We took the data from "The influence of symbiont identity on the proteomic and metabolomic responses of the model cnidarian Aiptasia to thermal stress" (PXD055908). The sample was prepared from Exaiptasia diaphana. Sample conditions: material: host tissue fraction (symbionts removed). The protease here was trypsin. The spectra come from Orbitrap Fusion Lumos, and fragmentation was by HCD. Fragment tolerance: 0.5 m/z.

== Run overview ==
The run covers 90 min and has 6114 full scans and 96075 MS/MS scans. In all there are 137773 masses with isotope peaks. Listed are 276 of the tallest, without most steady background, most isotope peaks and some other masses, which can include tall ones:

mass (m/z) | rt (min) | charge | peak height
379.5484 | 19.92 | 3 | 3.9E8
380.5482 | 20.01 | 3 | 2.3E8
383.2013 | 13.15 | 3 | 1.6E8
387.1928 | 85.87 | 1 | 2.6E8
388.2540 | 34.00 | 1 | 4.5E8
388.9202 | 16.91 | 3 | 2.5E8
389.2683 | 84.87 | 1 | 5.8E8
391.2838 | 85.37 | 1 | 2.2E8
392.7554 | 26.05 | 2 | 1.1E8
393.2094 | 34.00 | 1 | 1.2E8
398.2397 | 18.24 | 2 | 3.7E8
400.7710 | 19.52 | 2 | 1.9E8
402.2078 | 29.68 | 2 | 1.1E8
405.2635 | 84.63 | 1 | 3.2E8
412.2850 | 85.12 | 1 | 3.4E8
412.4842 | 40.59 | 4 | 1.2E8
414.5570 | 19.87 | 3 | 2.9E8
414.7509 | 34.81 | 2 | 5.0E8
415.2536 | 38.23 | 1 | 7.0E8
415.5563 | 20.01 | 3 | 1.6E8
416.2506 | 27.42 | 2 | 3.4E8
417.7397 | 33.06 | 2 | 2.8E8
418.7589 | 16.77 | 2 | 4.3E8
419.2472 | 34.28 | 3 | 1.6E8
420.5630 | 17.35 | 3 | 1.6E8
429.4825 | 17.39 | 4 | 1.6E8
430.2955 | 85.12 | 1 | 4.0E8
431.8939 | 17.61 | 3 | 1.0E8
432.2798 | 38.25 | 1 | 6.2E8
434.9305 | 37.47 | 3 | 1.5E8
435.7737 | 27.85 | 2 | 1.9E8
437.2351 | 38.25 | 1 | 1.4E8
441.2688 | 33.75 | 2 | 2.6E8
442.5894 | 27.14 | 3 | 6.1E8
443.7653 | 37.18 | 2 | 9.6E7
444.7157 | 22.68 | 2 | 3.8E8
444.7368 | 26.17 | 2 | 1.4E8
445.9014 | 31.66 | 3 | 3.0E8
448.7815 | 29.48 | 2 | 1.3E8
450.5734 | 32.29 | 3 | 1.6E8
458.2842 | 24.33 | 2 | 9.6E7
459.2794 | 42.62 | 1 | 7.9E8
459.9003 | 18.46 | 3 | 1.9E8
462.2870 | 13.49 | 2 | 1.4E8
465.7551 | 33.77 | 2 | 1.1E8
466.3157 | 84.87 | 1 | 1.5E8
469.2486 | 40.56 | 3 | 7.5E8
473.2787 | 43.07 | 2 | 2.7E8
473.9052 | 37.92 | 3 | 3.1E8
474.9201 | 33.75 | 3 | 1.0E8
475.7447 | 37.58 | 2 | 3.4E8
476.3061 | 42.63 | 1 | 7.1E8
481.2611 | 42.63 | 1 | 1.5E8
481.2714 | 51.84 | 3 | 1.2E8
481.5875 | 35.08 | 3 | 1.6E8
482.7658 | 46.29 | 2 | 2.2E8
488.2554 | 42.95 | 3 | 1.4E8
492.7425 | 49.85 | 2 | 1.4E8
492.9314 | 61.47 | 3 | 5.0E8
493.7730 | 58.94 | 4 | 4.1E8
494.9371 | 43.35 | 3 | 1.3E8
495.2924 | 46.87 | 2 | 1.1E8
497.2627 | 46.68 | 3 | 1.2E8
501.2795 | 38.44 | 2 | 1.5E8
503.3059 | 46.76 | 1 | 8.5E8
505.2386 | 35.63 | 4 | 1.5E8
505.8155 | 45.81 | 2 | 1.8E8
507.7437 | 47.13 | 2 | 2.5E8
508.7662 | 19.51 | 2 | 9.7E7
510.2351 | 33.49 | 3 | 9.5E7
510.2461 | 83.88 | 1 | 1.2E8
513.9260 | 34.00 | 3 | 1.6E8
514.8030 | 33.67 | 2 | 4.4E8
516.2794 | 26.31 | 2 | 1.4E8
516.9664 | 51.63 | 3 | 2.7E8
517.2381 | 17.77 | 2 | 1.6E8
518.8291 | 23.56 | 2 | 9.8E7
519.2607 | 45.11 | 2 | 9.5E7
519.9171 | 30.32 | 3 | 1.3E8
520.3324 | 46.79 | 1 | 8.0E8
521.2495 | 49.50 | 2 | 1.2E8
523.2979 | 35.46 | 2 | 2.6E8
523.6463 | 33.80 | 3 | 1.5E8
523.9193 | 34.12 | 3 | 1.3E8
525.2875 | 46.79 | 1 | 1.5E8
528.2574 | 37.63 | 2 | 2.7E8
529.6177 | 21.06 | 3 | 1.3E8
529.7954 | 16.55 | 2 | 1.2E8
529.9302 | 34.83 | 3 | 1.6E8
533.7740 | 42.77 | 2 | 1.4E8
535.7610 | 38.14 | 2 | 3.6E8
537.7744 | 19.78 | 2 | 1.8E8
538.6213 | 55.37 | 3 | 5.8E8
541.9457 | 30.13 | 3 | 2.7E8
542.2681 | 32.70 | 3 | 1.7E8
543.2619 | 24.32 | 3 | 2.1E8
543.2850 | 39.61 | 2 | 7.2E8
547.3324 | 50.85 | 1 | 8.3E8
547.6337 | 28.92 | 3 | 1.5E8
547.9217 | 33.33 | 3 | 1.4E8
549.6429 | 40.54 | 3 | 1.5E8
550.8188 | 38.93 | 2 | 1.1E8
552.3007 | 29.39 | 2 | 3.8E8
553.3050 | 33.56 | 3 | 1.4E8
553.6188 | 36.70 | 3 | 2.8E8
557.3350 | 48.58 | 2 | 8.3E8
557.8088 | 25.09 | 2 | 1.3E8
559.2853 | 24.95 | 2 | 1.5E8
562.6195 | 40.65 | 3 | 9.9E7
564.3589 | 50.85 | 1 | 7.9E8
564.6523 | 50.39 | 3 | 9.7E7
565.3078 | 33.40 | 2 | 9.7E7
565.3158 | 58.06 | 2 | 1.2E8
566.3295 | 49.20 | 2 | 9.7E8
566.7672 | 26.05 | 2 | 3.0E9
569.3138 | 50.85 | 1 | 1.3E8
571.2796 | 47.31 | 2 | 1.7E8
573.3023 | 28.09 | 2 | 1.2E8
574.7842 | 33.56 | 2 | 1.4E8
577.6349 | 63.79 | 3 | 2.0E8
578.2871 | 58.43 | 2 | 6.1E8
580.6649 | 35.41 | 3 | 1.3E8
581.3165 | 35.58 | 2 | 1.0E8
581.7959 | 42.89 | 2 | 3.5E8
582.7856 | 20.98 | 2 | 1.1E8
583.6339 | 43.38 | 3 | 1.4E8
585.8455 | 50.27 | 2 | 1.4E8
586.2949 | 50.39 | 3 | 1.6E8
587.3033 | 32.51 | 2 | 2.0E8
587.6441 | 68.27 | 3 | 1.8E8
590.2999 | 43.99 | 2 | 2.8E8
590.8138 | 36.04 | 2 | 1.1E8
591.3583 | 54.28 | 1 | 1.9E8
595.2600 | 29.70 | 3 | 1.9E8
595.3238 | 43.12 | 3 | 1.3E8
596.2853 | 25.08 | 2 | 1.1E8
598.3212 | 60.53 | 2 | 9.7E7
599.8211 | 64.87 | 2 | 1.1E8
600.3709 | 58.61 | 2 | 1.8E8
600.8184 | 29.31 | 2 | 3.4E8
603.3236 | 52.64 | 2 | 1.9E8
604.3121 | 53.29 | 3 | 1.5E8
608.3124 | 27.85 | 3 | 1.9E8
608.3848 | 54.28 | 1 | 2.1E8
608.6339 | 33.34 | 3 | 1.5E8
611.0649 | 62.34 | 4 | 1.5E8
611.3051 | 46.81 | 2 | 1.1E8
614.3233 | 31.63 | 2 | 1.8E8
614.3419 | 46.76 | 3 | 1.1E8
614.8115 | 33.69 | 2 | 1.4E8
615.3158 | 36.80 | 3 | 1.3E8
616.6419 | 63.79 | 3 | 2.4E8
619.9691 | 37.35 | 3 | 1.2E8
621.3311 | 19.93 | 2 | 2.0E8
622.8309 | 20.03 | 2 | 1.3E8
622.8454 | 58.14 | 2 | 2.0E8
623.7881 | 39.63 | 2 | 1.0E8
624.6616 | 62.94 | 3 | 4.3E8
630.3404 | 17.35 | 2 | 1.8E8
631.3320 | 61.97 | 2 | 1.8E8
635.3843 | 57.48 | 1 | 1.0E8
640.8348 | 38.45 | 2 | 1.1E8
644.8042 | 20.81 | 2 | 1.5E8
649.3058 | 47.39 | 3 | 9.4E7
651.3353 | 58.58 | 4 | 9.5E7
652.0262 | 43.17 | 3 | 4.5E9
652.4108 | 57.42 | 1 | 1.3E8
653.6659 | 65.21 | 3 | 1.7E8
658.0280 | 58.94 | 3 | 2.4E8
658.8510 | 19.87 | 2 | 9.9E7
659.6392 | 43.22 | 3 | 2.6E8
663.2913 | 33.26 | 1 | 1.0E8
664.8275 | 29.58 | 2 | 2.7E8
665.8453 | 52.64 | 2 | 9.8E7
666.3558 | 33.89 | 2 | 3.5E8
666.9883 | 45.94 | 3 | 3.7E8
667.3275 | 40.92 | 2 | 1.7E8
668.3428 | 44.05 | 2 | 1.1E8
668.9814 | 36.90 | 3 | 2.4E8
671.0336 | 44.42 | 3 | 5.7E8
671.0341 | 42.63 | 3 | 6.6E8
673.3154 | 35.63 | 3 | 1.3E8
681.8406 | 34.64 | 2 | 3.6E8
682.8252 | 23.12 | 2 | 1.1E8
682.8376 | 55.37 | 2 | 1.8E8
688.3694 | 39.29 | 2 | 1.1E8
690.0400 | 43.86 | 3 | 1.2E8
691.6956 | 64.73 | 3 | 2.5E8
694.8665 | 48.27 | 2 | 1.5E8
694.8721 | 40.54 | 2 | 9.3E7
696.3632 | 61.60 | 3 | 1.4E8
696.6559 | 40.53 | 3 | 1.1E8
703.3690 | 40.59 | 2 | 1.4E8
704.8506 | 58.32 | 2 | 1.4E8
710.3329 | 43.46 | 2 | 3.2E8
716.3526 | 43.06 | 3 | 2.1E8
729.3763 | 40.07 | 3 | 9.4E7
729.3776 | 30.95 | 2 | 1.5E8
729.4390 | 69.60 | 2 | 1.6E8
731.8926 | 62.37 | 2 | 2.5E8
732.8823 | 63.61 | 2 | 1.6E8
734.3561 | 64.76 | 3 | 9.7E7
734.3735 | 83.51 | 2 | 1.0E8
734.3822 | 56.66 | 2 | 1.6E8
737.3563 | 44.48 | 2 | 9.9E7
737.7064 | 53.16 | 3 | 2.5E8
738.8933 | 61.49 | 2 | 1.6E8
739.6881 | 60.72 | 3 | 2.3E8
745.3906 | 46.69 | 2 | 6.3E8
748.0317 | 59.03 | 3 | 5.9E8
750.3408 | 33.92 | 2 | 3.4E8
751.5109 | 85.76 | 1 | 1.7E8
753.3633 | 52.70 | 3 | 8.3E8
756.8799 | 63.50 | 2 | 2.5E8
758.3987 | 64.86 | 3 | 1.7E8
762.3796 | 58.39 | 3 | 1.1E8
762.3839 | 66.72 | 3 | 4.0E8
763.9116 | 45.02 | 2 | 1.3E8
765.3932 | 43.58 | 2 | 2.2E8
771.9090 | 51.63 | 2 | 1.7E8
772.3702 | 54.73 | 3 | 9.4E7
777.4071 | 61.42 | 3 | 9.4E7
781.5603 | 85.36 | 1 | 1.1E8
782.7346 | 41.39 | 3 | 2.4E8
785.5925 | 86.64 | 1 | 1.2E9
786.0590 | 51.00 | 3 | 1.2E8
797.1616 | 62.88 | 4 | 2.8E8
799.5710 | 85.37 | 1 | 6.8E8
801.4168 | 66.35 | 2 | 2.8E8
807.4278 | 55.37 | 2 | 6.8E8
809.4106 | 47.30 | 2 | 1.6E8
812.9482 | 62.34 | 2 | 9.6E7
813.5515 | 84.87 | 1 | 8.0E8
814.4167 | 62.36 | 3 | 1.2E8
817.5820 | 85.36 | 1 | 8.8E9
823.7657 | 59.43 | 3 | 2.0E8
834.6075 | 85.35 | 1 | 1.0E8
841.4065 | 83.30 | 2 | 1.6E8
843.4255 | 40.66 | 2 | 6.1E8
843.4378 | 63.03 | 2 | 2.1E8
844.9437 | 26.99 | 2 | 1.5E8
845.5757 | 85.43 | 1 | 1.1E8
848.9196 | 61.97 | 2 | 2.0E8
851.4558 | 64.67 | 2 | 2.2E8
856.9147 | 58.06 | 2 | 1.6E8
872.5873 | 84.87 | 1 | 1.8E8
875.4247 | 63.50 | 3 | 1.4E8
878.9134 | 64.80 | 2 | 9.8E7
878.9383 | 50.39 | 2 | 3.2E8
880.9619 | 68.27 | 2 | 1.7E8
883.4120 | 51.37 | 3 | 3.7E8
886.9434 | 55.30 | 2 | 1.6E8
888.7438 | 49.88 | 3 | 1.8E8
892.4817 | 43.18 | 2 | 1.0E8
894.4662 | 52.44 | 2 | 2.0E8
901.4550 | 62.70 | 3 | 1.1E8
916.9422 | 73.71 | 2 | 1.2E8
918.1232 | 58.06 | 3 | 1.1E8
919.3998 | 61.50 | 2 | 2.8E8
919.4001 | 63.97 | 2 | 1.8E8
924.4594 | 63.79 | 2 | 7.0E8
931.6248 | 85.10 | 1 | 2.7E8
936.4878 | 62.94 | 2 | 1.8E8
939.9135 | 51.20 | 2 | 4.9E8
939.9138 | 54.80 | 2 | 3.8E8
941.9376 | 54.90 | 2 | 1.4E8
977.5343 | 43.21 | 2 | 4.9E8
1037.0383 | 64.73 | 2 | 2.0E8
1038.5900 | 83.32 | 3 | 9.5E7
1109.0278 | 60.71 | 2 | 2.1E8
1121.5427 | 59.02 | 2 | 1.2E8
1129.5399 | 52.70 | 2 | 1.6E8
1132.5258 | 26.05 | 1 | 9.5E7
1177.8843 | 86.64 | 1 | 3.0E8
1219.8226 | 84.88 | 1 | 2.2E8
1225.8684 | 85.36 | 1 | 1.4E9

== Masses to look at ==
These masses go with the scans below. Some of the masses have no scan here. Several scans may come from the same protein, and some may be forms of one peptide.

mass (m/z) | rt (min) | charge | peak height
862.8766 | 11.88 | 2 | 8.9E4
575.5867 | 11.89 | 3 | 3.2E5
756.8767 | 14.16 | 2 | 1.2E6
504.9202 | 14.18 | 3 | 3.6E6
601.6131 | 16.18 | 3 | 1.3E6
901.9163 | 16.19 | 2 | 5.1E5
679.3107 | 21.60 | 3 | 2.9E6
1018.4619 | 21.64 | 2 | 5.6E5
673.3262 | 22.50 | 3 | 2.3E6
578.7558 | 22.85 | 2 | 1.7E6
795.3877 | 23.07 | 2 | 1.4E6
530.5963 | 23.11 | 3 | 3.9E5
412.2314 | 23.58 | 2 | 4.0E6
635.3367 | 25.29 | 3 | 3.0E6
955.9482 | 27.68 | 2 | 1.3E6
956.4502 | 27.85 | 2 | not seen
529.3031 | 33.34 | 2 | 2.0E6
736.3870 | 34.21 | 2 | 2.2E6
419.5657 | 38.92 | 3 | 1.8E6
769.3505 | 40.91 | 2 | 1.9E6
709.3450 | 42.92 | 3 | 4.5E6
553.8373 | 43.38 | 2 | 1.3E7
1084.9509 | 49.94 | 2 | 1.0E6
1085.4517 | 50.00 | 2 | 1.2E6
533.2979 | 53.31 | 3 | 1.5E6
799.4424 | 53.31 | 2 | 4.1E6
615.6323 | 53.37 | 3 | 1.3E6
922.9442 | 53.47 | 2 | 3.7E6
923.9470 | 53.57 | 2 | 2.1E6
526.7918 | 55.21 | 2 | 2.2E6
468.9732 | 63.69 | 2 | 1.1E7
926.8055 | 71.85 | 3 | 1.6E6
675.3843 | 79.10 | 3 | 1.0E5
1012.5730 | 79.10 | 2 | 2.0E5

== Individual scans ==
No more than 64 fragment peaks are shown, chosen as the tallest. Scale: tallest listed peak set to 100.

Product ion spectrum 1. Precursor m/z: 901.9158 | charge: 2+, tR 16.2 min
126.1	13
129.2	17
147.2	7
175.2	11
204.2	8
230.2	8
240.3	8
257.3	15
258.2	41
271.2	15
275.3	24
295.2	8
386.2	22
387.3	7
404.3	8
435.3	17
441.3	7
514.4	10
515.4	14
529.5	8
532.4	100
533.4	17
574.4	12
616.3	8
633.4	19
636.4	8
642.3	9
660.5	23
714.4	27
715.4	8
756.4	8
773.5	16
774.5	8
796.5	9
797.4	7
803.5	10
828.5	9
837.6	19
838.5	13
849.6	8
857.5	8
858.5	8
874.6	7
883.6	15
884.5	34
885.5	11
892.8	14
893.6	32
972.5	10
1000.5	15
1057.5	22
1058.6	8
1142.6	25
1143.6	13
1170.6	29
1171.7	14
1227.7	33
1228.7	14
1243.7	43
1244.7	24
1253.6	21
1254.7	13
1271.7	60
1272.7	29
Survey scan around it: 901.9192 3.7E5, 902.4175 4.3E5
Assignments:
m/z 147.2: y1
m/z 257.3: y2-H2O
m/z 258.2: y2-NH3
m/z 271.2: b3
m/z 275.3: y2
m/z 435.3: y3
m/z 514.4: y4-H2O
m/z 515.4: y4-NH3
m/z 529.5: b11++
m/z 532.4: y4
m/z 533.4: y4 13C
m/z 616.3: y5-NH3
m/z 633.4: y5
m/z 636.4: b13++
m/z 714.4: b7
m/z 715.4: b7 13C
m/z 803.5: y7
m/z 828.5: b8
m/z 857.5: y8-NH3
m/z 874.6: y8
m/z 892.8: precursor-H2O++
m/z 972.5: a10
m/z 1000.5: b10
m/z 1057.5: b11
m/z 1058.6: b11 13C
m/z 1142.6: a12
m/z 1170.6: b12
m/z 1171.7: b12 13C
m/z 1243.7: a13
m/z 1253.6: b13-H2O
m/z 1271.7: b13
m/z 1272.7: b13 13C
Possible peptides:
1. GGRPAC[Carbamidomethyl]DNTAGLTPC[Carbamidomethyl]QK | 0.99
From: Uncharacterized protein (A0A913YK56)

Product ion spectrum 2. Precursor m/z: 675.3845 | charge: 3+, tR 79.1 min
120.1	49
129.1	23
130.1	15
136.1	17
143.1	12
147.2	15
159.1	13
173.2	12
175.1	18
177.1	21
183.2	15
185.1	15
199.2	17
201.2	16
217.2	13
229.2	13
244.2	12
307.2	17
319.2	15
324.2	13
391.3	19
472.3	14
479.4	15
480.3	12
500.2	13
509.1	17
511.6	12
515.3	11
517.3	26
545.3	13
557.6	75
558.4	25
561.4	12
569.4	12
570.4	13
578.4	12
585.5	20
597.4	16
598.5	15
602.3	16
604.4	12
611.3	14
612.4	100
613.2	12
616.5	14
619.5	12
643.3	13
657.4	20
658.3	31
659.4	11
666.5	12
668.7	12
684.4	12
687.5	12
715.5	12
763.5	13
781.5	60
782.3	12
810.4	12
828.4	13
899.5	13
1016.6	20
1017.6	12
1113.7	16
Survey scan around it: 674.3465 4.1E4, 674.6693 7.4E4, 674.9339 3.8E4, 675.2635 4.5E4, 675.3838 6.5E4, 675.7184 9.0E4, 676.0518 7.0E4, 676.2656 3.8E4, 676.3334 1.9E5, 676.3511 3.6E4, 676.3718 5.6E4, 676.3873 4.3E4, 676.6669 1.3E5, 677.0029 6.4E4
Assignments:
m/z 120.1: F immonium
m/z 129.1: y1-H2O
m/z 147.2: y1
m/z 199.2: a2
m/z 307.2: y2
m/z 509.1: y9++
m/z 517.3: y4
m/z 557.6: y10++
m/z 616.5: y5
m/z 715.5: b7
m/z 763.5: y6
m/z 899.5: y17++
m/z 1016.6: y9
m/z 1017.6: y9 13C
m/z 1113.7: y10
Possible peptides:
1. ILGINGFPVPPGVFVPIC[Carbamidomethyl]K | 0.98
From: Uncharacterized protein (A0A913YK56)

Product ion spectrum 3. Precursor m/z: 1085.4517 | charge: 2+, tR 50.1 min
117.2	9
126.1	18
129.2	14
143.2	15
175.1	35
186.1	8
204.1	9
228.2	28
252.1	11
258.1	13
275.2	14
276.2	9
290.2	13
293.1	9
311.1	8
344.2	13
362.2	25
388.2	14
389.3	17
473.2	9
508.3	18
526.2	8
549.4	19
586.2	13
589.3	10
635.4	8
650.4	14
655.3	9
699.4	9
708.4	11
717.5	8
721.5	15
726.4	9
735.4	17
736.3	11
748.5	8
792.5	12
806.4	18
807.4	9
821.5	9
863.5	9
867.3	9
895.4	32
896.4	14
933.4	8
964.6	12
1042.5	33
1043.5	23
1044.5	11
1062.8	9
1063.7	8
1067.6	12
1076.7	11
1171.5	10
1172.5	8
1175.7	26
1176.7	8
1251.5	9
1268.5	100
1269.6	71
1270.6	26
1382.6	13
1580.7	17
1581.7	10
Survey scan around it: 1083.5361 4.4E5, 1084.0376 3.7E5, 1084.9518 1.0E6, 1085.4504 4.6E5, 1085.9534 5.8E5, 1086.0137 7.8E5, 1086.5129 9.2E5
Assignments:
m/z 175.1: y1
m/z 228.2: b2
m/z 290.2: y2
m/z 388.2: b3
m/z 389.3: y3
m/z 549.4: y4
m/z 586.2: y8++
m/z 589.3: b5
m/z 735.4: y5
m/z 895.4: y6
m/z 896.4: y6 13C
m/z 1042.5: y7
m/z 1043.5: y7 13C
m/z 1171.5: y8
m/z 1172.5: y8 13C
m/z 1251.5: y9-NH3
m/z 1268.5: y9
m/z 1269.6: y9 13C
m/z 1382.6: y10
m/z 1580.7: y12
m/z 1581.7: y12 13C
Possible peptides:
1. VQC[Carbamidomethyl]NSPTNPEFC[Carbamidomethyl]WC[Carbamidomethyl]VDR at M+1 | 0.99
From: Uncharacterized protein (A0A913YK56)

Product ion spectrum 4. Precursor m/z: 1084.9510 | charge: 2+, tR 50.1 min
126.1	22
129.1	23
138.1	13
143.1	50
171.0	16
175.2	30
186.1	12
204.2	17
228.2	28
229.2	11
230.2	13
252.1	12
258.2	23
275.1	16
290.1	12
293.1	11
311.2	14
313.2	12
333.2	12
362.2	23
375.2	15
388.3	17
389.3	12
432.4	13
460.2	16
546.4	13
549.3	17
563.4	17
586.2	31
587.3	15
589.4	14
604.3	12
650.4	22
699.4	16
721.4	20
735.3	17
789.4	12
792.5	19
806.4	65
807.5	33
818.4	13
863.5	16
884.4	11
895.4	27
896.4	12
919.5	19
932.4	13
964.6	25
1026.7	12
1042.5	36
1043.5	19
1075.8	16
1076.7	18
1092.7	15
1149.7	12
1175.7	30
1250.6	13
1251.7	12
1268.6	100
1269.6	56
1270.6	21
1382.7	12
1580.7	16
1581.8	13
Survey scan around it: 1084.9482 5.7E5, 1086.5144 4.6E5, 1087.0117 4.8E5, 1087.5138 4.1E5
Assignments:
m/z 175.2: y1
m/z 228.2: b2
m/z 290.1: y2
m/z 388.3: b3
m/z 389.3: y3
m/z 549.3: y4
m/z 586.2: y8++
m/z 589.4: b5
m/z 735.3: y5
m/z 884.4: b8-NH3
m/z 895.4: y6
m/z 896.4: y6 13C
m/z 1042.5: y7
m/z 1043.5: y7 13C
m/z 1268.6: y9
m/z 1269.6: y9 13C
m/z 1382.7: y10
m/z 1580.7: y12
m/z 1581.8: y12 13C
Possible peptides:
1. VQC[Carbamidomethyl]NSPTNPEFC[Carbamidomethyl]WC[Carbamidomethyl]VDR | 0.99
From: Uncharacterized protein (A0A913YK56)

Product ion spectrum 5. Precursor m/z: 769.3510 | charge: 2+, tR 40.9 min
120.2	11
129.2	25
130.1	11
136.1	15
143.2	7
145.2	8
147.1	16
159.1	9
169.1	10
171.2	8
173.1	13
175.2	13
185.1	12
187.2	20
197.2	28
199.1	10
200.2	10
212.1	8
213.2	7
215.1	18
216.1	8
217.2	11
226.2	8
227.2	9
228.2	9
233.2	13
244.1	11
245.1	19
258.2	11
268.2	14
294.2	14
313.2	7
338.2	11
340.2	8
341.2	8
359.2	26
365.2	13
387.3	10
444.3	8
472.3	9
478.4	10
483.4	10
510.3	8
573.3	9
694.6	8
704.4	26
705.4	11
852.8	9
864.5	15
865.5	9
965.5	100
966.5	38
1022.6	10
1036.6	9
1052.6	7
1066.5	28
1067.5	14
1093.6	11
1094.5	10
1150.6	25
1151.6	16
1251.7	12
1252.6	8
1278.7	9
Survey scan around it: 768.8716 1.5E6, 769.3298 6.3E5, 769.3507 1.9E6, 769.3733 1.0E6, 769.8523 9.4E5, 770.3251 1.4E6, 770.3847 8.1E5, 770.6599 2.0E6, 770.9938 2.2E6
Assignments:
m/z 136.1: Y immonium
m/z 175.2: y1
m/z 217.2: a2
m/z 245.1: b2
m/z 338.2: y2
m/z 341.2: b3-H2O
m/z 359.2: b3
m/z 444.3: a4
m/z 472.3: b4
m/z 483.4: y7++
m/z 573.3: b5
m/z 965.5: y7
m/z 966.5: y7 13C
m/z 1066.5: y8
m/z 1067.5: y8 13C
Possible peptides:
1. DENLTPC[Carbamidomethyl]QIEYR | 0.99
From: Uncharacterized protein (A0A913YK56)

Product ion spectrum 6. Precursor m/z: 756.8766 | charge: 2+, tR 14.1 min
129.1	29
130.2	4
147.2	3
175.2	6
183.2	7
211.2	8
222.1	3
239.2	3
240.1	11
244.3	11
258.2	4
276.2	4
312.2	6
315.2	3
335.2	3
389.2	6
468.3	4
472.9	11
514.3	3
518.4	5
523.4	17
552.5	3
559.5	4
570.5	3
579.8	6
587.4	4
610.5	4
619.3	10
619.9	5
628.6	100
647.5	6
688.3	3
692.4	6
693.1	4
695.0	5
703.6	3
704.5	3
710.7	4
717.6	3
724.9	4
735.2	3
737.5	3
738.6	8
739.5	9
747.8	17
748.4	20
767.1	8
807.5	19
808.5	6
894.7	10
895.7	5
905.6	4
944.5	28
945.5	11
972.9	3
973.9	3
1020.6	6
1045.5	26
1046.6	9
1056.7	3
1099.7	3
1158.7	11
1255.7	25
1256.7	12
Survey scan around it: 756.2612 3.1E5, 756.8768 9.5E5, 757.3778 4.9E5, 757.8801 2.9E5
Assignments:
m/z 175.2: y1
m/z 240.1: b2-H2O
m/z 258.2: b2
m/z 389.2: y3
m/z 468.3: b4
m/z 472.9: y7++
m/z 518.4: y4
m/z 523.4: y8++
m/z 552.5: b5-NH3
m/z 579.8: y9++
m/z 628.6: y10++
m/z 647.5: y5
m/z 692.4: y11++
m/z 747.8: precursor-H2O++
m/z 807.5: y6
m/z 808.5: y6 13C
m/z 944.5: y7
m/z 945.5: y7 13C
m/z 1045.5: y8
m/z 1046.6: y8 13C
m/z 1158.7: y9
m/z 1255.7: y10
m/z 1256.7: y10 13C
Possible peptides:
1. EKPLTHC[Carbamidomethyl]EETLR | 0.98
From: Uncharacterized protein (A0A913YK56)

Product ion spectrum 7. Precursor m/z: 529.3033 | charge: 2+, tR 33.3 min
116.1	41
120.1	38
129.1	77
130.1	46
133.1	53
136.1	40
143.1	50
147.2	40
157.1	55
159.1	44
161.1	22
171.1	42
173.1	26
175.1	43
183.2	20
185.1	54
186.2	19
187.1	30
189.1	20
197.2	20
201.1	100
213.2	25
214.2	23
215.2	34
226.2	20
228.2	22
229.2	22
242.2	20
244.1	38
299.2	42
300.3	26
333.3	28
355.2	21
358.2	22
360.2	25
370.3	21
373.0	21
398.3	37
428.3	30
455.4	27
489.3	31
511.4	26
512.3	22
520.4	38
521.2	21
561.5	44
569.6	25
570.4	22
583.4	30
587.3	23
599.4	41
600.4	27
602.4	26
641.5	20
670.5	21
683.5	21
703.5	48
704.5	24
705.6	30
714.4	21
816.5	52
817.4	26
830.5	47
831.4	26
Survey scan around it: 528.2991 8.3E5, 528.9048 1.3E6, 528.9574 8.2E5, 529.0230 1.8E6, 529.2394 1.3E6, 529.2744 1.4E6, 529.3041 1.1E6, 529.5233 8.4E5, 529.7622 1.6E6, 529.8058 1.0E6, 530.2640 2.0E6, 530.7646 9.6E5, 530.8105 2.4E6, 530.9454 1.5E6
Assignments:
m/z 157.1: y1-H2O
m/z 175.1: y1
m/z 228.2: y2-H2O
m/z 229.2: y2-NH3
m/z 242.2: b2
m/z 355.2: b3
m/z 360.2: y4
m/z 428.3: a4
m/z 489.3: y5
m/z 520.4: precursor-H2O++
m/z 569.6: b5
m/z 602.4: y6
m/z 703.5: y7
m/z 704.5: y7 13C
m/z 816.5: y8
m/z 817.4: y8 13C
Possible peptides:
1. QLLTLEGGAR | 0.90
From: Uncharacterized protein (A0A913YK56)

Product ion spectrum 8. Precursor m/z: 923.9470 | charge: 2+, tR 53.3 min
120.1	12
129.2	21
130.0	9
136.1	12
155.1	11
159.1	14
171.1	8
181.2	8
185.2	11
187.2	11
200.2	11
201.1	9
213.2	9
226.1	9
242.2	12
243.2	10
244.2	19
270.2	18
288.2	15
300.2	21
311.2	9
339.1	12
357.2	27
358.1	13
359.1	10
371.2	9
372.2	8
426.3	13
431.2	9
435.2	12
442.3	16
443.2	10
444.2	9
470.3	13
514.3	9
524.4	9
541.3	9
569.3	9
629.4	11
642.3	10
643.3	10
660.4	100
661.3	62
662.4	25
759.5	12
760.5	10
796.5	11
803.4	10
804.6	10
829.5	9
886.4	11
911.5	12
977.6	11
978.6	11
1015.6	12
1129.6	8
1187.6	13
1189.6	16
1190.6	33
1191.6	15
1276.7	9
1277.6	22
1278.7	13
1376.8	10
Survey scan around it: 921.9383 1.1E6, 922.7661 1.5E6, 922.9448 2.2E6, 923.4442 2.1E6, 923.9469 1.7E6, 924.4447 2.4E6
Assignments:
m/z 120.1: F immonium
m/z 129.2: y1-H2O
m/z 155.1: b2
m/z 200.2: y2-H2O
m/z 242.2: b3
m/z 339.1: b4-H2O
m/z 357.2: b4
m/z 435.2: y4
m/z 442.3: a5
m/z 470.3: b5
m/z 541.3: a6
m/z 569.3: b6
m/z 642.3: y6-H2O
m/z 660.4: y6
m/z 759.5: y7
m/z 977.6: y9
m/z 1189.6: y11
m/z 1276.7: y12
Possible peptides:
1. GPSDIVSPDAFVPQC[Carbamidomethyl]GAK at M+2 | 0.98
From: Uncharacterized protein (A0A913YK56)

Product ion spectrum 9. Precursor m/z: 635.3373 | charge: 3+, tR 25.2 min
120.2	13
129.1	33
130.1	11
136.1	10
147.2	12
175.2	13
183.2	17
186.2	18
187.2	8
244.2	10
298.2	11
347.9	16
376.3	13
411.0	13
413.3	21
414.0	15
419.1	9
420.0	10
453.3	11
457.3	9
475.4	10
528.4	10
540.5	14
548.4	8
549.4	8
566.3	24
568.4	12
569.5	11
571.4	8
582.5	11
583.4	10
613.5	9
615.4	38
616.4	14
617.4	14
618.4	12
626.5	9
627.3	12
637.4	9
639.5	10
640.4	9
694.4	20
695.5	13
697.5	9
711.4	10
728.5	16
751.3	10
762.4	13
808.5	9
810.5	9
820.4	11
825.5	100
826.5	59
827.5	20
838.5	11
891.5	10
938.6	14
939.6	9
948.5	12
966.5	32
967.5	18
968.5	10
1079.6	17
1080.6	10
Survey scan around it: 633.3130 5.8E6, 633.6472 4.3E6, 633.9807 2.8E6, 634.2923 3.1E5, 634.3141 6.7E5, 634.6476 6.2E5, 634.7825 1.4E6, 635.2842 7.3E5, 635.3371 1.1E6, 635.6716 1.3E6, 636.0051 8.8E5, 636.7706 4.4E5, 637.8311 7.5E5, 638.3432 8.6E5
Assignments:
m/z 129.1: y1-H2O
m/z 147.2: y1
m/z 244.2: y2
m/z 347.9: b6++
m/z 376.3: b7++
m/z 413.3: y8++
m/z 420.0: b8++
m/z 453.3: b4
m/z 457.3: y4
m/z 528.4: y5
m/z 540.5: b10++
m/z 548.4: b5-H2O
m/z 566.3: b5
m/z 615.4: y6
m/z 616.4: y6 13C
m/z 694.4: b6
m/z 728.5: y7
m/z 751.3: b7
m/z 810.5: a8
m/z 820.4: b8-H2O
m/z 825.5: y8
m/z 826.5: y8 13C
m/z 838.5: b8
m/z 938.6: y9
m/z 939.6: y9 13C
m/z 948.5: b9-H2O
m/z 966.5: b9
m/z 967.5: b9 13C
m/z 1079.6: b10
m/z 1080.6: b10 13C
Possible peptides:
1. HGEEIQGSQLPISAGRPK | 0.99
From: Uncharacterized protein (A0A913YK56)

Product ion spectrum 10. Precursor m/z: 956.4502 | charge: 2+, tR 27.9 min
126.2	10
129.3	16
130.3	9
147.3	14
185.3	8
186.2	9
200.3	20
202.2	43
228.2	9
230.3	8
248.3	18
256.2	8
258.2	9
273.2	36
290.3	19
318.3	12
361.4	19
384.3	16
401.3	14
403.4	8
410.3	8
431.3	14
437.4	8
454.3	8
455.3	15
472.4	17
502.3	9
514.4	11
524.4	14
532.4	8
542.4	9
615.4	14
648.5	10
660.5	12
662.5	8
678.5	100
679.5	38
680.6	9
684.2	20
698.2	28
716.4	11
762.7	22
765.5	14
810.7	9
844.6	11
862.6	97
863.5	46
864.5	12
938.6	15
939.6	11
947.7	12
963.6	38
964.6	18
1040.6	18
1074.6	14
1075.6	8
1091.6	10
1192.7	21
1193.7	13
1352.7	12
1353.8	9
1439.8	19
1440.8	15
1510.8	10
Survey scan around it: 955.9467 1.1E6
Assignments:
m/z 129.3: y1-H2O
m/z 147.3: y1
m/z 185.3: b2-NH3
m/z 202.2: b2
m/z 230.3: y2-H2O
m/z 248.3: y2
m/z 256.2: b3-NH3
m/z 273.2: b3
m/z 361.4: y3
m/z 384.3: b4-NH3
m/z 401.3: b4
m/z 454.3: b5-H2O
m/z 455.3: b5-NH3
m/z 472.4: b5
m/z 524.4: y4
m/z 542.4: b6-NH3
m/z 660.5: y6-H2O
m/z 678.5: y6
m/z 679.5: y6 13C
m/z 765.5: y7
m/z 844.6: y8-H2O
m/z 862.6: y8
m/z 863.5: y8 13C
m/z 963.6: y9
m/z 964.6: y9 13C
m/z 1074.6: y10-NH3
m/z 1075.6: y10-NH3 13C
m/z 1091.6: y10
m/z 1192.7: y11
m/z 1193.7: y11 13C
m/z 1352.7: y12
m/z 1353.8: y12 13C
m/z 1439.8: y13
m/z 1440.8: y13 13C
m/z 1510.8: y14
Possible peptides:
1. SNAQASC[Carbamidomethyl]TQTPSPGYLTK at M+1 | 0.99
From: Uncharacterized protein (A0A913YK56)

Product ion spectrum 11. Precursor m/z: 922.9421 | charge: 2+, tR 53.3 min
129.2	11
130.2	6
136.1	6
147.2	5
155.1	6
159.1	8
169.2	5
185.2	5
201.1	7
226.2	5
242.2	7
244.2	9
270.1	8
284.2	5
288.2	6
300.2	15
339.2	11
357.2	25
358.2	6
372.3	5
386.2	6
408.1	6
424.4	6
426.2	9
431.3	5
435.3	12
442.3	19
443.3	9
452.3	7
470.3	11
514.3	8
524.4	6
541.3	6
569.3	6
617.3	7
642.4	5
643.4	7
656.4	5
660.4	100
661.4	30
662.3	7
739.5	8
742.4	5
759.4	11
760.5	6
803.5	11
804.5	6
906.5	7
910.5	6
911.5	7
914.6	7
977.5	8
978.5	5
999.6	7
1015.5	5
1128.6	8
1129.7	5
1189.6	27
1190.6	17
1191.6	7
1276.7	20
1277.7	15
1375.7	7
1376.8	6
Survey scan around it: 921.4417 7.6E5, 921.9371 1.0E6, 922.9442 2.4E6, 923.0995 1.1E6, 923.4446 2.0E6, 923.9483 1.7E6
Assignments:
m/z 129.2: y1-H2O
m/z 147.2: y1
m/z 155.1: b2
m/z 201.1: y2-NH3
m/z 242.2: b3
m/z 339.2: b4-H2O
m/z 357.2: b4
m/z 358.2: b4 13C
m/z 435.3: y4
m/z 442.3: a5
m/z 452.3: b5-H2O
m/z 470.3: b5
m/z 541.3: a6
m/z 569.3: b6
m/z 642.4: y6-H2O
m/z 643.4: y6-NH3
m/z 656.4: b7
m/z 660.4: y6
m/z 661.4: y6 13C
m/z 742.4: y7-NH3
m/z 759.4: y7
m/z 760.5: y7 13C
m/z 906.5: y8
m/z 911.5: a10
m/z 977.5: y9
m/z 978.5: y9 13C
m/z 1189.6: y11
m/z 1190.6: y11 13C
m/z 1276.7: y12
m/z 1277.7: y12 13C
m/z 1375.7: y13
m/z 1376.8: y13 13C
Possible peptides:
1. GPSDIVSPDAFVPQC[Carbamidomethyl]GAK | 0.99
From: Uncharacterized protein (A0A913YK56)

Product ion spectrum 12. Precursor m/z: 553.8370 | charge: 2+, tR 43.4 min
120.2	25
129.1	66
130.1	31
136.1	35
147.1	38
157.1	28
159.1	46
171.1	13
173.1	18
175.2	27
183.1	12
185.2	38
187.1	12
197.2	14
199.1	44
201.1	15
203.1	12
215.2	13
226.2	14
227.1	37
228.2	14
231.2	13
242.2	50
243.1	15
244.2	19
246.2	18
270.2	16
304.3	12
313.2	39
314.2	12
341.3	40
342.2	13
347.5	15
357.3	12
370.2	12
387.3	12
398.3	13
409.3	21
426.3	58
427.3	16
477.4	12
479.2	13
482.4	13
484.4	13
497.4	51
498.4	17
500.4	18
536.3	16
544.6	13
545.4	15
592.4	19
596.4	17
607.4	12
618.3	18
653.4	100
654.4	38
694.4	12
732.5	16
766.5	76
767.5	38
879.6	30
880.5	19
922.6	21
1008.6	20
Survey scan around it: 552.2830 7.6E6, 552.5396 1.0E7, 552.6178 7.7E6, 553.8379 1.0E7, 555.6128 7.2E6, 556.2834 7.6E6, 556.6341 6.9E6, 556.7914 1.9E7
Assignments:
m/z 157.1: y1-H2O or a2
m/z 175.2: y1
m/z 185.2: b2
m/z 215.2: y2-NH3
m/z 242.2: b3
m/z 341.3: b4
m/z 409.3: y4-NH3
m/z 426.3: y4
m/z 427.3: y4 13C
m/z 497.4: y5
m/z 498.4: y5 13C
m/z 592.4: b7-H2O
m/z 596.4: y6
m/z 653.4: y7
m/z 654.4: y7 13C
m/z 766.5: y8
m/z 767.5: y8 13C
m/z 922.6: y10
Possible peptides:
1. ALGVLGVAPPGR | 0.99
From: Uncharacterized protein (A0A913YK56)

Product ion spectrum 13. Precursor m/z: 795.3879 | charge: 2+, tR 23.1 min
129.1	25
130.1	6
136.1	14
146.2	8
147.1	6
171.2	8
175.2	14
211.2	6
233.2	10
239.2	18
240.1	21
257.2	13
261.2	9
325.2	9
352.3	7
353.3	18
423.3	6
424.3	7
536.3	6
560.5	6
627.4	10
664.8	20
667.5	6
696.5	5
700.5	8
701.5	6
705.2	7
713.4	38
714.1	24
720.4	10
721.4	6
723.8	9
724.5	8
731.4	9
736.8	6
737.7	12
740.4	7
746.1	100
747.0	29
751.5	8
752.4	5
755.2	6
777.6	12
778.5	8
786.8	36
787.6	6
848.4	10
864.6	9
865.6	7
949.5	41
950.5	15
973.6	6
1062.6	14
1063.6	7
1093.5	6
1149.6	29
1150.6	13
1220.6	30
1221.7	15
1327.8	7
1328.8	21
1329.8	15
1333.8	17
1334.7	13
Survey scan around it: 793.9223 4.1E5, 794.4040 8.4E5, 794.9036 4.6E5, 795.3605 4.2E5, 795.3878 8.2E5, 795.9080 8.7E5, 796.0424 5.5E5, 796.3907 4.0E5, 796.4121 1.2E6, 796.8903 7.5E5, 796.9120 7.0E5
Assignments:
m/z 175.2: y1
m/z 239.2: b2-H2O
m/z 240.1: b2-NH3
m/z 257.2: b2
m/z 352.3: b3-H2O
m/z 353.3: b3-NH3
m/z 423.3: b4-H2O
m/z 424.3: b4-NH3
m/z 560.5: y4
m/z 667.5: y11++
m/z 720.4: y5
m/z 721.4: y5 13C
m/z 724.5: b7-H2O
m/z 731.4: y12++
m/z 786.8: precursor-H2O++
m/z 848.4: y6
m/z 949.5: y7
m/z 950.5: y7 13C
m/z 1062.6: y8
m/z 1063.6: y8 13C
m/z 1149.6: y9
m/z 1150.6: y9 13C
m/z 1220.6: y10
m/z 1221.7: y10 13C
m/z 1333.8: y11
m/z 1334.7: y11 13C
Possible peptides:
1. QQIASITQC[Carbamidomethyl]QQER | 0.99
From: Uncharacterized protein (A0A913YK56)

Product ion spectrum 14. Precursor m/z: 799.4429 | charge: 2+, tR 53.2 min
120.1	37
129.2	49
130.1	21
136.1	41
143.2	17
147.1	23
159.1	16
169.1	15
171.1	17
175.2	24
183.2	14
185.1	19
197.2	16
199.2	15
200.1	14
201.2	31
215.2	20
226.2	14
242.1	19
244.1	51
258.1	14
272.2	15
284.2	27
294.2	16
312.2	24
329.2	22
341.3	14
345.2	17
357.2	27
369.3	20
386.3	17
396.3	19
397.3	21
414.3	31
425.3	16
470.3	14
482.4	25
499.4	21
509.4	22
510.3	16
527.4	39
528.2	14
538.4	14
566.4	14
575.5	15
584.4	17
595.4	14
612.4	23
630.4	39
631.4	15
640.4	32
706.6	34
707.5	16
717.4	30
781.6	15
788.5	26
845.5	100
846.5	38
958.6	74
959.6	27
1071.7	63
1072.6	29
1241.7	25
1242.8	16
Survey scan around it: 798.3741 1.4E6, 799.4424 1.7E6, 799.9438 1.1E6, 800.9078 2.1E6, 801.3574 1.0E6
Assignments:
m/z 129.2: b2 or y1-H2O
m/z 147.1: y1
m/z 226.2: y2-H2O or b3-H2O
m/z 244.1: b3 or y2
m/z 329.2: a4
m/z 345.2: y3
m/z 357.2: b4
m/z 386.3: a5
m/z 396.3: b5-H2O
m/z 414.3: b5
m/z 499.4: a6
m/z 509.4: b6-H2O
m/z 527.4: b6
m/z 528.2: b6 13C
m/z 612.4: a7 or y6-H2O
m/z 630.4: y6
m/z 631.4: y6 13C
m/z 640.4: b7
m/z 717.4: y7
m/z 788.5: y8
m/z 845.5: y9
m/z 846.5: y9 13C
m/z 958.6: y10
m/z 959.6: y10 13C
m/z 1071.7: y11
m/z 1072.6: y11 13C
m/z 1241.7: y13
m/z 1242.8: y13 13C
Possible peptides:
1. GADIGILIGASPSTTPK | 0.99
From: Uncharacterized protein (A0A913YK56)

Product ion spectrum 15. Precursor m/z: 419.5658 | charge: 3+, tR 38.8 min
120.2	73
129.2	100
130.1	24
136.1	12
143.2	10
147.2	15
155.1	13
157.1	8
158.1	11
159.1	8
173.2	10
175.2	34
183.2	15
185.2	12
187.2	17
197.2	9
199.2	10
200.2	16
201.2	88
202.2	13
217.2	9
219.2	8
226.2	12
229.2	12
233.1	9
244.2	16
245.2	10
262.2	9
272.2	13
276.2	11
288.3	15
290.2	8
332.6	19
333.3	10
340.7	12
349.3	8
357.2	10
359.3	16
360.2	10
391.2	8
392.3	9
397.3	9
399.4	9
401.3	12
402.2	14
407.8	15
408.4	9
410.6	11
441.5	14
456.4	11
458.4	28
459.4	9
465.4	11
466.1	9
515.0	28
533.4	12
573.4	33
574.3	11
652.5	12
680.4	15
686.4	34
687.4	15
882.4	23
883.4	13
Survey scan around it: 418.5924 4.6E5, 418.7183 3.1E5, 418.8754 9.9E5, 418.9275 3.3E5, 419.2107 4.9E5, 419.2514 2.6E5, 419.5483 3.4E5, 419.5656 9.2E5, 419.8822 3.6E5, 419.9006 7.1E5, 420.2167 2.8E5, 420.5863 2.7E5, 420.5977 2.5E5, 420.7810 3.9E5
Assignments:
m/z 157.1: y1-H2O
m/z 158.1: y1-NH3
m/z 175.2: y1
m/z 201.2: a2
m/z 229.2: b2
m/z 272.2: y2
m/z 359.3: y3
m/z 407.8: y7++
m/z 458.4: y4
m/z 459.4: y4 13C
m/z 465.4: y8++
m/z 515.0: y9++
m/z 573.4: y5
m/z 574.3: y5 13C
m/z 686.4: y6
m/z 687.4: y6 13C
Possible peptides:
1. DLVDKLDVSPR | 0.99
From: Uncharacterized protein (A0A913YK56)

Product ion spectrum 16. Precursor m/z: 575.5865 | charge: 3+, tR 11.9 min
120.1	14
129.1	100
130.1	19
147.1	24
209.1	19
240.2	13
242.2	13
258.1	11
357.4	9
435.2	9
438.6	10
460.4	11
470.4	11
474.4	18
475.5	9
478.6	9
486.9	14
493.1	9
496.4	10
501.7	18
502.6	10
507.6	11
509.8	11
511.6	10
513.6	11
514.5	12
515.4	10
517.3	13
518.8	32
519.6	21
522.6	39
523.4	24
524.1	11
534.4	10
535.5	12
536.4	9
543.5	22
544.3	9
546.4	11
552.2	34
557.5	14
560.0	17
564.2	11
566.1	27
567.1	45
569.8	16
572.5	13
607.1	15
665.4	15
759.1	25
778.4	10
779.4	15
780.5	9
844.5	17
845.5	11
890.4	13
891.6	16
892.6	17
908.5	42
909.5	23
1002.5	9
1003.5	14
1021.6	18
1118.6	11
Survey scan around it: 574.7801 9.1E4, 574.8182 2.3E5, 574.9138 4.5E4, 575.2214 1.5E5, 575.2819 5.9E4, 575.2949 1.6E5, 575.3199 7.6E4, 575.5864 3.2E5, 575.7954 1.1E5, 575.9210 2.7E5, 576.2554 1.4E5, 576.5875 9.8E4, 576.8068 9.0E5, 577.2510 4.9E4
Assignments:
m/z 129.1: y1-H2O
m/z 147.1: y1
m/z 209.1: b2
m/z 258.1: y2-NH3
m/z 435.2: y3
m/z 474.4: b8++
m/z 511.6: y8++
m/z 552.2: y13+++
m/z 560.0: y9++
m/z 564.2: y4
m/z 569.8: precursor-H2O+++
m/z 607.1: b5
m/z 665.4: y5
m/z 759.1: y12++
m/z 778.4: y6
m/z 1021.6: y8
m/z 1118.6: y9
Possible peptides:
1. AHC[Carbamidomethyl]THPDQLTEC[Carbamidomethyl]QK | 0.99
From: Uncharacterized protein (A0A913YK56)

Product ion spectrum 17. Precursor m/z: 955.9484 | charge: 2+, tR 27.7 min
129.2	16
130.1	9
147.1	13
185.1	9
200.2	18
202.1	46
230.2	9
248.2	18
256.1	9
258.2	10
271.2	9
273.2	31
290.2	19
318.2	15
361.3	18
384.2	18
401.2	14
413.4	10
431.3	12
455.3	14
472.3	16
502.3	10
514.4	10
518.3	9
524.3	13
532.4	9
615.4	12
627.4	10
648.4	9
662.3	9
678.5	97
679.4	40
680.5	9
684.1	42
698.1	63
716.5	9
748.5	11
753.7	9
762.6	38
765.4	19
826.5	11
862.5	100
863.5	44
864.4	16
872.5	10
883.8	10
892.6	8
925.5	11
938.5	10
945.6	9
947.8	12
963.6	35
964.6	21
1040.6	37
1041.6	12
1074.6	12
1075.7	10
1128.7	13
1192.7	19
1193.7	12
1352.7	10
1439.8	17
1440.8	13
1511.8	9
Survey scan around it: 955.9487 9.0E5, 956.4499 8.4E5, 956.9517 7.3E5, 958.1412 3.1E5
Assignments:
m/z 129.2: y1-H2O
m/z 147.1: y1
m/z 185.1: b2-NH3
m/z 202.1: b2
m/z 230.2: y2-H2O
m/z 248.2: y2
m/z 256.1: b3-NH3
m/z 273.2: b3
m/z 361.3: y3
m/z 384.2: b4-NH3
m/z 401.2: b4
m/z 455.3: b5-NH3
m/z 472.3: b5
m/z 524.3: y4
m/z 678.5: y6
m/z 679.4: y6 13C
m/z 748.5: y7-NH3
m/z 765.4: y7
m/z 862.5: y8
m/z 863.5: y8 13C
m/z 945.6: y9-H2O
m/z 963.6: y9
m/z 964.6: y9 13C
m/z 1074.6: y10-NH3
m/z 1075.7: y10-NH3 13C
m/z 1192.7: y11
m/z 1193.7: y11 13C
m/z 1352.7: y12
m/z 1439.8: y13
m/z 1440.8: y13 13C
Possible peptides:
1. SNAQASC[Carbamidomethyl]TQTPSPGYLTK | 0.99
From: Uncharacterized protein (A0A913YK56)

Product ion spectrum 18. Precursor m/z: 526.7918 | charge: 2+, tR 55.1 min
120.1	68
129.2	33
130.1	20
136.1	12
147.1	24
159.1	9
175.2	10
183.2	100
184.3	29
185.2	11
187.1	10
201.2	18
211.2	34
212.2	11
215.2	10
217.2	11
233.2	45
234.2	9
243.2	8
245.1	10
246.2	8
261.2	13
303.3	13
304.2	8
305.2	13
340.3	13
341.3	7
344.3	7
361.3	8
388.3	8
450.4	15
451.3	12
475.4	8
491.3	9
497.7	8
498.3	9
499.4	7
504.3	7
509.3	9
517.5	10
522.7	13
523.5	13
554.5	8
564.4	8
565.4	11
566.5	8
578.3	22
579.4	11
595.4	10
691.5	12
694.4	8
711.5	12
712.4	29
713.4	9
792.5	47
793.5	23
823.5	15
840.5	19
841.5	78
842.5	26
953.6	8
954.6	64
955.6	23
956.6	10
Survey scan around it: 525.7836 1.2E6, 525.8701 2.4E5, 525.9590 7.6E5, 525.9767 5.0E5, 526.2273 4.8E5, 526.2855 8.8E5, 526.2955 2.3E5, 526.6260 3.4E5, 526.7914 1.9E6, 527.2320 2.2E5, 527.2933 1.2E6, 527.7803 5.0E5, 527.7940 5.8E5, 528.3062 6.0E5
Assignments:
m/z 129.2: y1-H2O
m/z 147.1: y1
m/z 159.1: W immonium
m/z 187.1: y2-NH3
m/z 233.2: a2
m/z 243.2: b2-H2O
m/z 261.2: b2
m/z 305.2: y3
m/z 344.3: b3-H2O
m/z 475.4: b4
m/z 491.3: y4
m/z 578.3: y5
m/z 579.4: y5 13C
m/z 691.5: y6
m/z 792.5: y7
m/z 793.5: y7 13C
Possible peptides:
1. FLTLSWTGK | 0.95
From: Uncharacterized protein (A0A913YK56)

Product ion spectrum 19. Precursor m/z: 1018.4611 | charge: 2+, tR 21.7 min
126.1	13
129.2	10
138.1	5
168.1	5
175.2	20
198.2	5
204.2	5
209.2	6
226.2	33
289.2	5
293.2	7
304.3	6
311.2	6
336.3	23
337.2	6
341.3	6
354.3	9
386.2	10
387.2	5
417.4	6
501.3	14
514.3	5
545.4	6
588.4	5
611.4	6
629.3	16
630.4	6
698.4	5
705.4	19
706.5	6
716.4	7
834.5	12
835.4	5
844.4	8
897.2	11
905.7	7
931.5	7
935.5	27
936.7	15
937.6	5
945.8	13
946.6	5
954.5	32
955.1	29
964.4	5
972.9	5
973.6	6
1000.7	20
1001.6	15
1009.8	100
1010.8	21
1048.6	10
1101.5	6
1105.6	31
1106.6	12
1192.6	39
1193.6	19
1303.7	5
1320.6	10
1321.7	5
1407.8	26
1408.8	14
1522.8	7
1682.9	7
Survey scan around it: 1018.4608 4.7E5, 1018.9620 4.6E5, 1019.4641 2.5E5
Assignments:
m/z 175.2: y1
m/z 198.2: a2
m/z 209.2: b2-NH3
m/z 226.2: b2
m/z 304.3: y2
m/z 336.3: b3-H2O
m/z 354.3: b3
m/z 417.4: y3
m/z 514.3: b4
m/z 545.4: y4
m/z 611.4: b5-H2O
m/z 629.3: b5
m/z 630.4: b5 13C
m/z 698.4: b6-H2O
m/z 705.4: y5
m/z 706.5: y5 13C
m/z 716.4: b6
m/z 834.5: y6
m/z 835.4: y6 13C
m/z 844.4: b7
m/z 897.2: y15-H2O++
m/z 931.5: b8
m/z 935.5: y7
m/z 936.7: y7 13C
m/z 954.5: y16++
m/z 1009.8: precursor-H2O++
m/z 1048.6: y8
m/z 1101.5: b10
m/z 1105.6: y9
m/z 1106.6: y9 13C
m/z 1192.6: y10
m/z 1193.6: y10 13C
m/z 1320.6: y11
m/z 1321.7: y11 13C
m/z 1407.8: y12
m/z 1408.8: y12 13C
m/z 1522.8: y13
m/z 1682.9: y14
Possible peptides:
1. KPQC[Carbamidomethyl]DSQSGLTEC[Carbamidomethyl]QLER | 0.99
From: Uncharacterized protein (A0A913YK56)

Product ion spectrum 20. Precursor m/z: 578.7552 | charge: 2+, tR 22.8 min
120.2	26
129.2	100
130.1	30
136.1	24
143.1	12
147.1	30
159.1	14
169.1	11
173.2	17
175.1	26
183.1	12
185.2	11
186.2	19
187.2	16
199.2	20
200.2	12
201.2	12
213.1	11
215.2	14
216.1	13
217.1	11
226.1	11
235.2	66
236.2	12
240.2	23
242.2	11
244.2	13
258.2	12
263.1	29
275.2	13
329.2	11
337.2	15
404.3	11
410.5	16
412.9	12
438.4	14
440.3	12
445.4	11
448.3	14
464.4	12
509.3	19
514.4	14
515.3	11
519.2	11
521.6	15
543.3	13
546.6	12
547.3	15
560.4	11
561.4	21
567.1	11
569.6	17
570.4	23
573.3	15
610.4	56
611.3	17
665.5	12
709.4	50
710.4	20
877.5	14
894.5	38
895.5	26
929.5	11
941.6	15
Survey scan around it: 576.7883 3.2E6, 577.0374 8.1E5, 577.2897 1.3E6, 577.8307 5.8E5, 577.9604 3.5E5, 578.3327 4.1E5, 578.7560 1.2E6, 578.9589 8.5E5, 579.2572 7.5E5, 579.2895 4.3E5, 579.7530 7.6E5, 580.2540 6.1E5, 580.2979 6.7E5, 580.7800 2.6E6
Assignments:
m/z 120.2: F immonium
m/z 175.1: y1
m/z 235.2: a2
m/z 244.2: y2-H2O
m/z 263.1: b2
m/z 448.3: b4
m/z 509.3: y4
m/z 547.3: b5
m/z 610.4: y5
m/z 611.3: y5 13C
m/z 709.4: y6
m/z 710.4: y6 13C
m/z 877.5: b8-H2O or y8-NH3
m/z 894.5: y8
Possible peptides:
1. DFGQVTC[Carbamidomethyl]SSR | 0.99
From: Uncharacterized protein (A0A913YK56)

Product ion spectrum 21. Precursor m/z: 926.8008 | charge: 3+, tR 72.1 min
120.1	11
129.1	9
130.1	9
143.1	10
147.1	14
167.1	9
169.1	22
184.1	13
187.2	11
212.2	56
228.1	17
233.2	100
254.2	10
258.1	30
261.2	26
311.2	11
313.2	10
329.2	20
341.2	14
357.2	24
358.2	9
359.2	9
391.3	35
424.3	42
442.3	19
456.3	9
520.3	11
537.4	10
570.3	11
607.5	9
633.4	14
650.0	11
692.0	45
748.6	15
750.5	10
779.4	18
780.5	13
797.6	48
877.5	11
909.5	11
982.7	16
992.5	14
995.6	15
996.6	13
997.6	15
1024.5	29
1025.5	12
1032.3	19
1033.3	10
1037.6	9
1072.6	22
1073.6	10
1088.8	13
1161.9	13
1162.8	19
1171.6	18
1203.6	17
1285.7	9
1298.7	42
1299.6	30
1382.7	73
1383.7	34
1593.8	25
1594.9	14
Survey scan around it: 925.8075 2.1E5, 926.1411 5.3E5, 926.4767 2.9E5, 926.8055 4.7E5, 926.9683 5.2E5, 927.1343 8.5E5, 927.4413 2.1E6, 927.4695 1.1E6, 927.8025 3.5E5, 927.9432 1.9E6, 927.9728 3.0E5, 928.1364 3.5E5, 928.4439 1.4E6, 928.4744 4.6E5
Assignments:
m/z 120.1: F immonium
m/z 129.1: y1-H2O
m/z 143.1: b2
m/z 147.1: y1
m/z 187.2: y3++
m/z 258.1: b3
m/z 329.2: a4
m/z 357.2: b4
m/z 456.3: b5
m/z 797.6: b8-H2O
m/z 982.7: y17++
m/z 995.6: y8
m/z 1032.3: y18++
m/z 1088.8: y19++
m/z 1161.9: y20++
m/z 1203.6: b22++
Possible peptides:
1. AADVVFLVDSSSFSDDKPSFQYLLK | 0.90
From: Uncharacterized protein (A0A913YK56)

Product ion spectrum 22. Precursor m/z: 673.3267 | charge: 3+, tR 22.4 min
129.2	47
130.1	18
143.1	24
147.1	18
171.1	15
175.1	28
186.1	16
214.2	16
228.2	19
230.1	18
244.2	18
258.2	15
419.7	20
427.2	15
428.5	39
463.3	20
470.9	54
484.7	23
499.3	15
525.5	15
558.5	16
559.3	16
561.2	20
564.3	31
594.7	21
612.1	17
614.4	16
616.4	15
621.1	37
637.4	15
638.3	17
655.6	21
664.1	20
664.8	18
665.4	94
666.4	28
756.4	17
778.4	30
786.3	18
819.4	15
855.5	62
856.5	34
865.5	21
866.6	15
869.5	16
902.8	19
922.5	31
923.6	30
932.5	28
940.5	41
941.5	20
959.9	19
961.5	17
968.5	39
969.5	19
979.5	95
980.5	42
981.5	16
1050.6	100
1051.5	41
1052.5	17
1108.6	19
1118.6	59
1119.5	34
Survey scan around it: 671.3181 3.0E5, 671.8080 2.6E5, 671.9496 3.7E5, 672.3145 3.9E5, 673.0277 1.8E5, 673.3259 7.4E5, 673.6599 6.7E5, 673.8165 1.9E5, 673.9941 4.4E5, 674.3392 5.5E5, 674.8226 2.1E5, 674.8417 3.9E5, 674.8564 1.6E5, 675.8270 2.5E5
Assignments:
m/z 175.1: y1
m/z 186.1: a2
m/z 214.2: b2
m/z 427.2: b4
m/z 428.5: b8++
m/z 463.3: y3
m/z 484.7: b9++
m/z 564.3: y4
m/z 621.1: b13++
m/z 638.3: b6
m/z 665.4: y5
m/z 666.4: y5 13C
m/z 778.4: y6
m/z 855.5: b8
m/z 856.5: b8 13C
m/z 865.5: y7
m/z 866.6: y7 13C
m/z 922.5: y8
m/z 959.9: y18++
m/z 961.5: y9-H2O
m/z 968.5: b9
m/z 969.5: b9 13C
m/z 979.5: y9
m/z 980.5: y9 13C
m/z 1050.6: y10
m/z 1051.5: y10 13C
Possible peptides:
1. VNGRPNC[Carbamidomethyl]GIAGGSLTTC[Carbamidomethyl]QR | 0.99
From: Uncharacterized protein (A0A913YK56)

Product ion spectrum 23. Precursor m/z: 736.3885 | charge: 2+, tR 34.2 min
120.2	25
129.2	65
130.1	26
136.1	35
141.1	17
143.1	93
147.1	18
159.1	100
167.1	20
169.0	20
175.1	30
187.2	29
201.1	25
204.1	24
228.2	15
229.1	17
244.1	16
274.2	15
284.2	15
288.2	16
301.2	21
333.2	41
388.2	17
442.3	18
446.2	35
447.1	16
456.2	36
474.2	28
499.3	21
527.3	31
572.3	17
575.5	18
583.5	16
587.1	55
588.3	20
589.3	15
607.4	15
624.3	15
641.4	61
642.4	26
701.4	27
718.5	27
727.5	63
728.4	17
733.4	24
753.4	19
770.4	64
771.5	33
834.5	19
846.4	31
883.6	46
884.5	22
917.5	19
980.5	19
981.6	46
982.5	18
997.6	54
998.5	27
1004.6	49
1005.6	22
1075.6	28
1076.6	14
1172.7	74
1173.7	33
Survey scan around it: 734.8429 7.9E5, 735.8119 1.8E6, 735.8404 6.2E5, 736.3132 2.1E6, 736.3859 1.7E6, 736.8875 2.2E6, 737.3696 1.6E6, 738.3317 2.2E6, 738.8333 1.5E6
Assignments:
m/z 159.1: a2
m/z 175.1: y1
m/z 187.2: b2
m/z 274.2: y2
m/z 527.3: a6
m/z 572.3: y5
m/z 587.1: y11++
m/z 727.5: precursor-H2O++
m/z 846.4: y7
m/z 917.5: y8
m/z 1004.6: y9
m/z 1005.6: y9 13C
m/z 1075.6: y10
m/z 1076.6: y10 13C
m/z 1172.7: y11
m/z 1173.7: y11 13C
Possible peptides:
1. VSLPASANC[Carbamidomethyl]QVAVR | 0.98
From: Uncharacterized protein (A0A913YK56)

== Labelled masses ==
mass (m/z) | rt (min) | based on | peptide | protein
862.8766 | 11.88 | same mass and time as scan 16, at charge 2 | AHC[Carbamidomethyl]THPDQLTEC[Carbamidomethyl]QK | Uncharacterized protein (A0A913YK56)
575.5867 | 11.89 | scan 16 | AHC[Carbamidomethyl]THPDQLTEC[Carbamidomethyl]QK | Uncharacterized protein (A0A913YK56)
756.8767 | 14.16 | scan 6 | EKPLTHC[Carbamidomethyl]EETLR | Uncharacterized protein (A0A913YK56)
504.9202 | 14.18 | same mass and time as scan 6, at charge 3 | EKPLTHC[Carbamidomethyl]EETLR | Uncharacterized protein (A0A913YK56)
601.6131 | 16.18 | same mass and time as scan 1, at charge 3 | GGRPAC[Carbamidomethyl]DNTAGLTPC[Carbamidomethyl]QK | Uncharacterized protein (A0A913YK56)
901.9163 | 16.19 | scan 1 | GGRPAC[Carbamidomethyl]DNTAGLTPC[Carbamidomethyl]QK | Uncharacterized protein (A0A913YK56)
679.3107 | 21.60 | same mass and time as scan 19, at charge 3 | KPQC[Carbamidomethyl]DSQSGLTEC[Carbamidomethyl]QLER | Uncharacterized protein (A0A913YK56)
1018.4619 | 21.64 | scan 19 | KPQC[Carbamidomethyl]DSQSGLTEC[Carbamidomethyl]QLER | Uncharacterized protein (A0A913YK56)
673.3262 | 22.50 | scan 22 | VNGRPNC[Carbamidomethyl]GIAGGSLTTC[Carbamidomethyl]QR | Uncharacterized protein (A0A913YK56)
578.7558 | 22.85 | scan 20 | DFGQVTC[Carbamidomethyl]SSR | Uncharacterized protein (A0A913YK56)
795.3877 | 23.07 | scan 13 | QQIASITQC[Carbamidomethyl]QQER | Uncharacterized protein (A0A913YK56)
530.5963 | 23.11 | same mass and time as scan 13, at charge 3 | QQIASITQC[Carbamidomethyl]QQER | Uncharacterized protein (A0A913YK56)
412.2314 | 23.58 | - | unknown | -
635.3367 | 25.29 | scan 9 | HGEEIQGSQLPISAGRPK | Uncharacterized protein (A0A913YK56)
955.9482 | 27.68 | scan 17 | SNAQASC[Carbamidomethyl]TQTPSPGYLTK | Uncharacterized protein (A0A913YK56)
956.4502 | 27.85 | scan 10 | SNAQASC[Carbamidomethyl]TQTPSPGYLTK at M+1 | Uncharacterized protein (A0A913YK56)
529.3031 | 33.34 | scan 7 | QLLTLEGGAR | Uncharacterized protein (A0A913YK56)
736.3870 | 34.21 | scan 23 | VSLPASANC[Carbamidomethyl]QVAVR | Uncharacterized protein (A0A913YK56)
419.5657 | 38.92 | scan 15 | DLVDKLDVSPR | Uncharacterized protein (A0A913YK56)
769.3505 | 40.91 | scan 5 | DENLTPC[Carbamidomethyl]QIEYR | Uncharacterized protein (A0A913YK56)
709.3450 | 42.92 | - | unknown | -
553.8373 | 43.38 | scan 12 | ALGVLGVAPPGR | Uncharacterized protein (A0A913YK56)
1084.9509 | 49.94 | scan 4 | VQC[Carbamidomethyl]NSPTNPEFC[Carbamidomethyl]WC[Carbamidomethyl]VDR | Uncharacterized protein (A0A913YK56)
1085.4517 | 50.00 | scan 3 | VQC[Carbamidomethyl]NSPTNPEFC[Carbamidomethyl]WC[Carbamidomethyl]VDR at M+1 | Uncharacterized protein (A0A913YK56)
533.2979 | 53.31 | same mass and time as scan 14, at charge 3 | GADIGILIGASPSTTPK | Uncharacterized protein (A0A913YK56)
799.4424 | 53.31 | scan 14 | GADIGILIGASPSTTPK | Uncharacterized protein (A0A913YK56)
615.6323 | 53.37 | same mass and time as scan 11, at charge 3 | GPSDIVSPDAFVPQC[Carbamidomethyl]GAK | Uncharacterized protein (A0A913YK56)
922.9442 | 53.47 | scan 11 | GPSDIVSPDAFVPQC[Carbamidomethyl]GAK | Uncharacterized protein (A0A913YK56)
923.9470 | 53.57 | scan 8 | GPSDIVSPDAFVPQC[Carbamidomethyl]GAK at M+2 | Uncharacterized protein (A0A913YK56)
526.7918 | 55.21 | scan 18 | FLTLSWTGK | Uncharacterized protein (A0A913YK56)
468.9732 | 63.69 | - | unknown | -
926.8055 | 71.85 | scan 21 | AADVVFLVDSSSFSDDKPSFQYLLK | Uncharacterized protein (A0A913YK56)
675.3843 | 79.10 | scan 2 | ILGINGFPVPPGVFVPIC[Carbamidomethyl]K | Uncharacterized protein (A0A913YK56)
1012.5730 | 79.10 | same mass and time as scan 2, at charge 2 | ILGINGFPVPPGVFVPIC[Carbamidomethyl]K | Uncharacterized protein (A0A913YK56)

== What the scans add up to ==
- Scans 1, 2, 3, 4, 5, 6, 7, 8, 9, 10, 11, 12, 13, 14, 15, 16, 17, 18, 19, 20, 21, 22 and 23: 20 peptides of Uncharacterized protein (A0A913YK56). These scans cover residues 2700-2717, 2796-2807, 3148-3157, 3190-3206, 3221-3237, 3380-3398, 3455-3472, 3655-3667, 3790-3806, 4085-4093, 4142-4155, 4202-4219, 4370-4381, 4633-4651, 4700-4713, 4718-4729, 4788-4812, 4816-4826, 4884-4893 and 4995-5011 of its 11210 residues.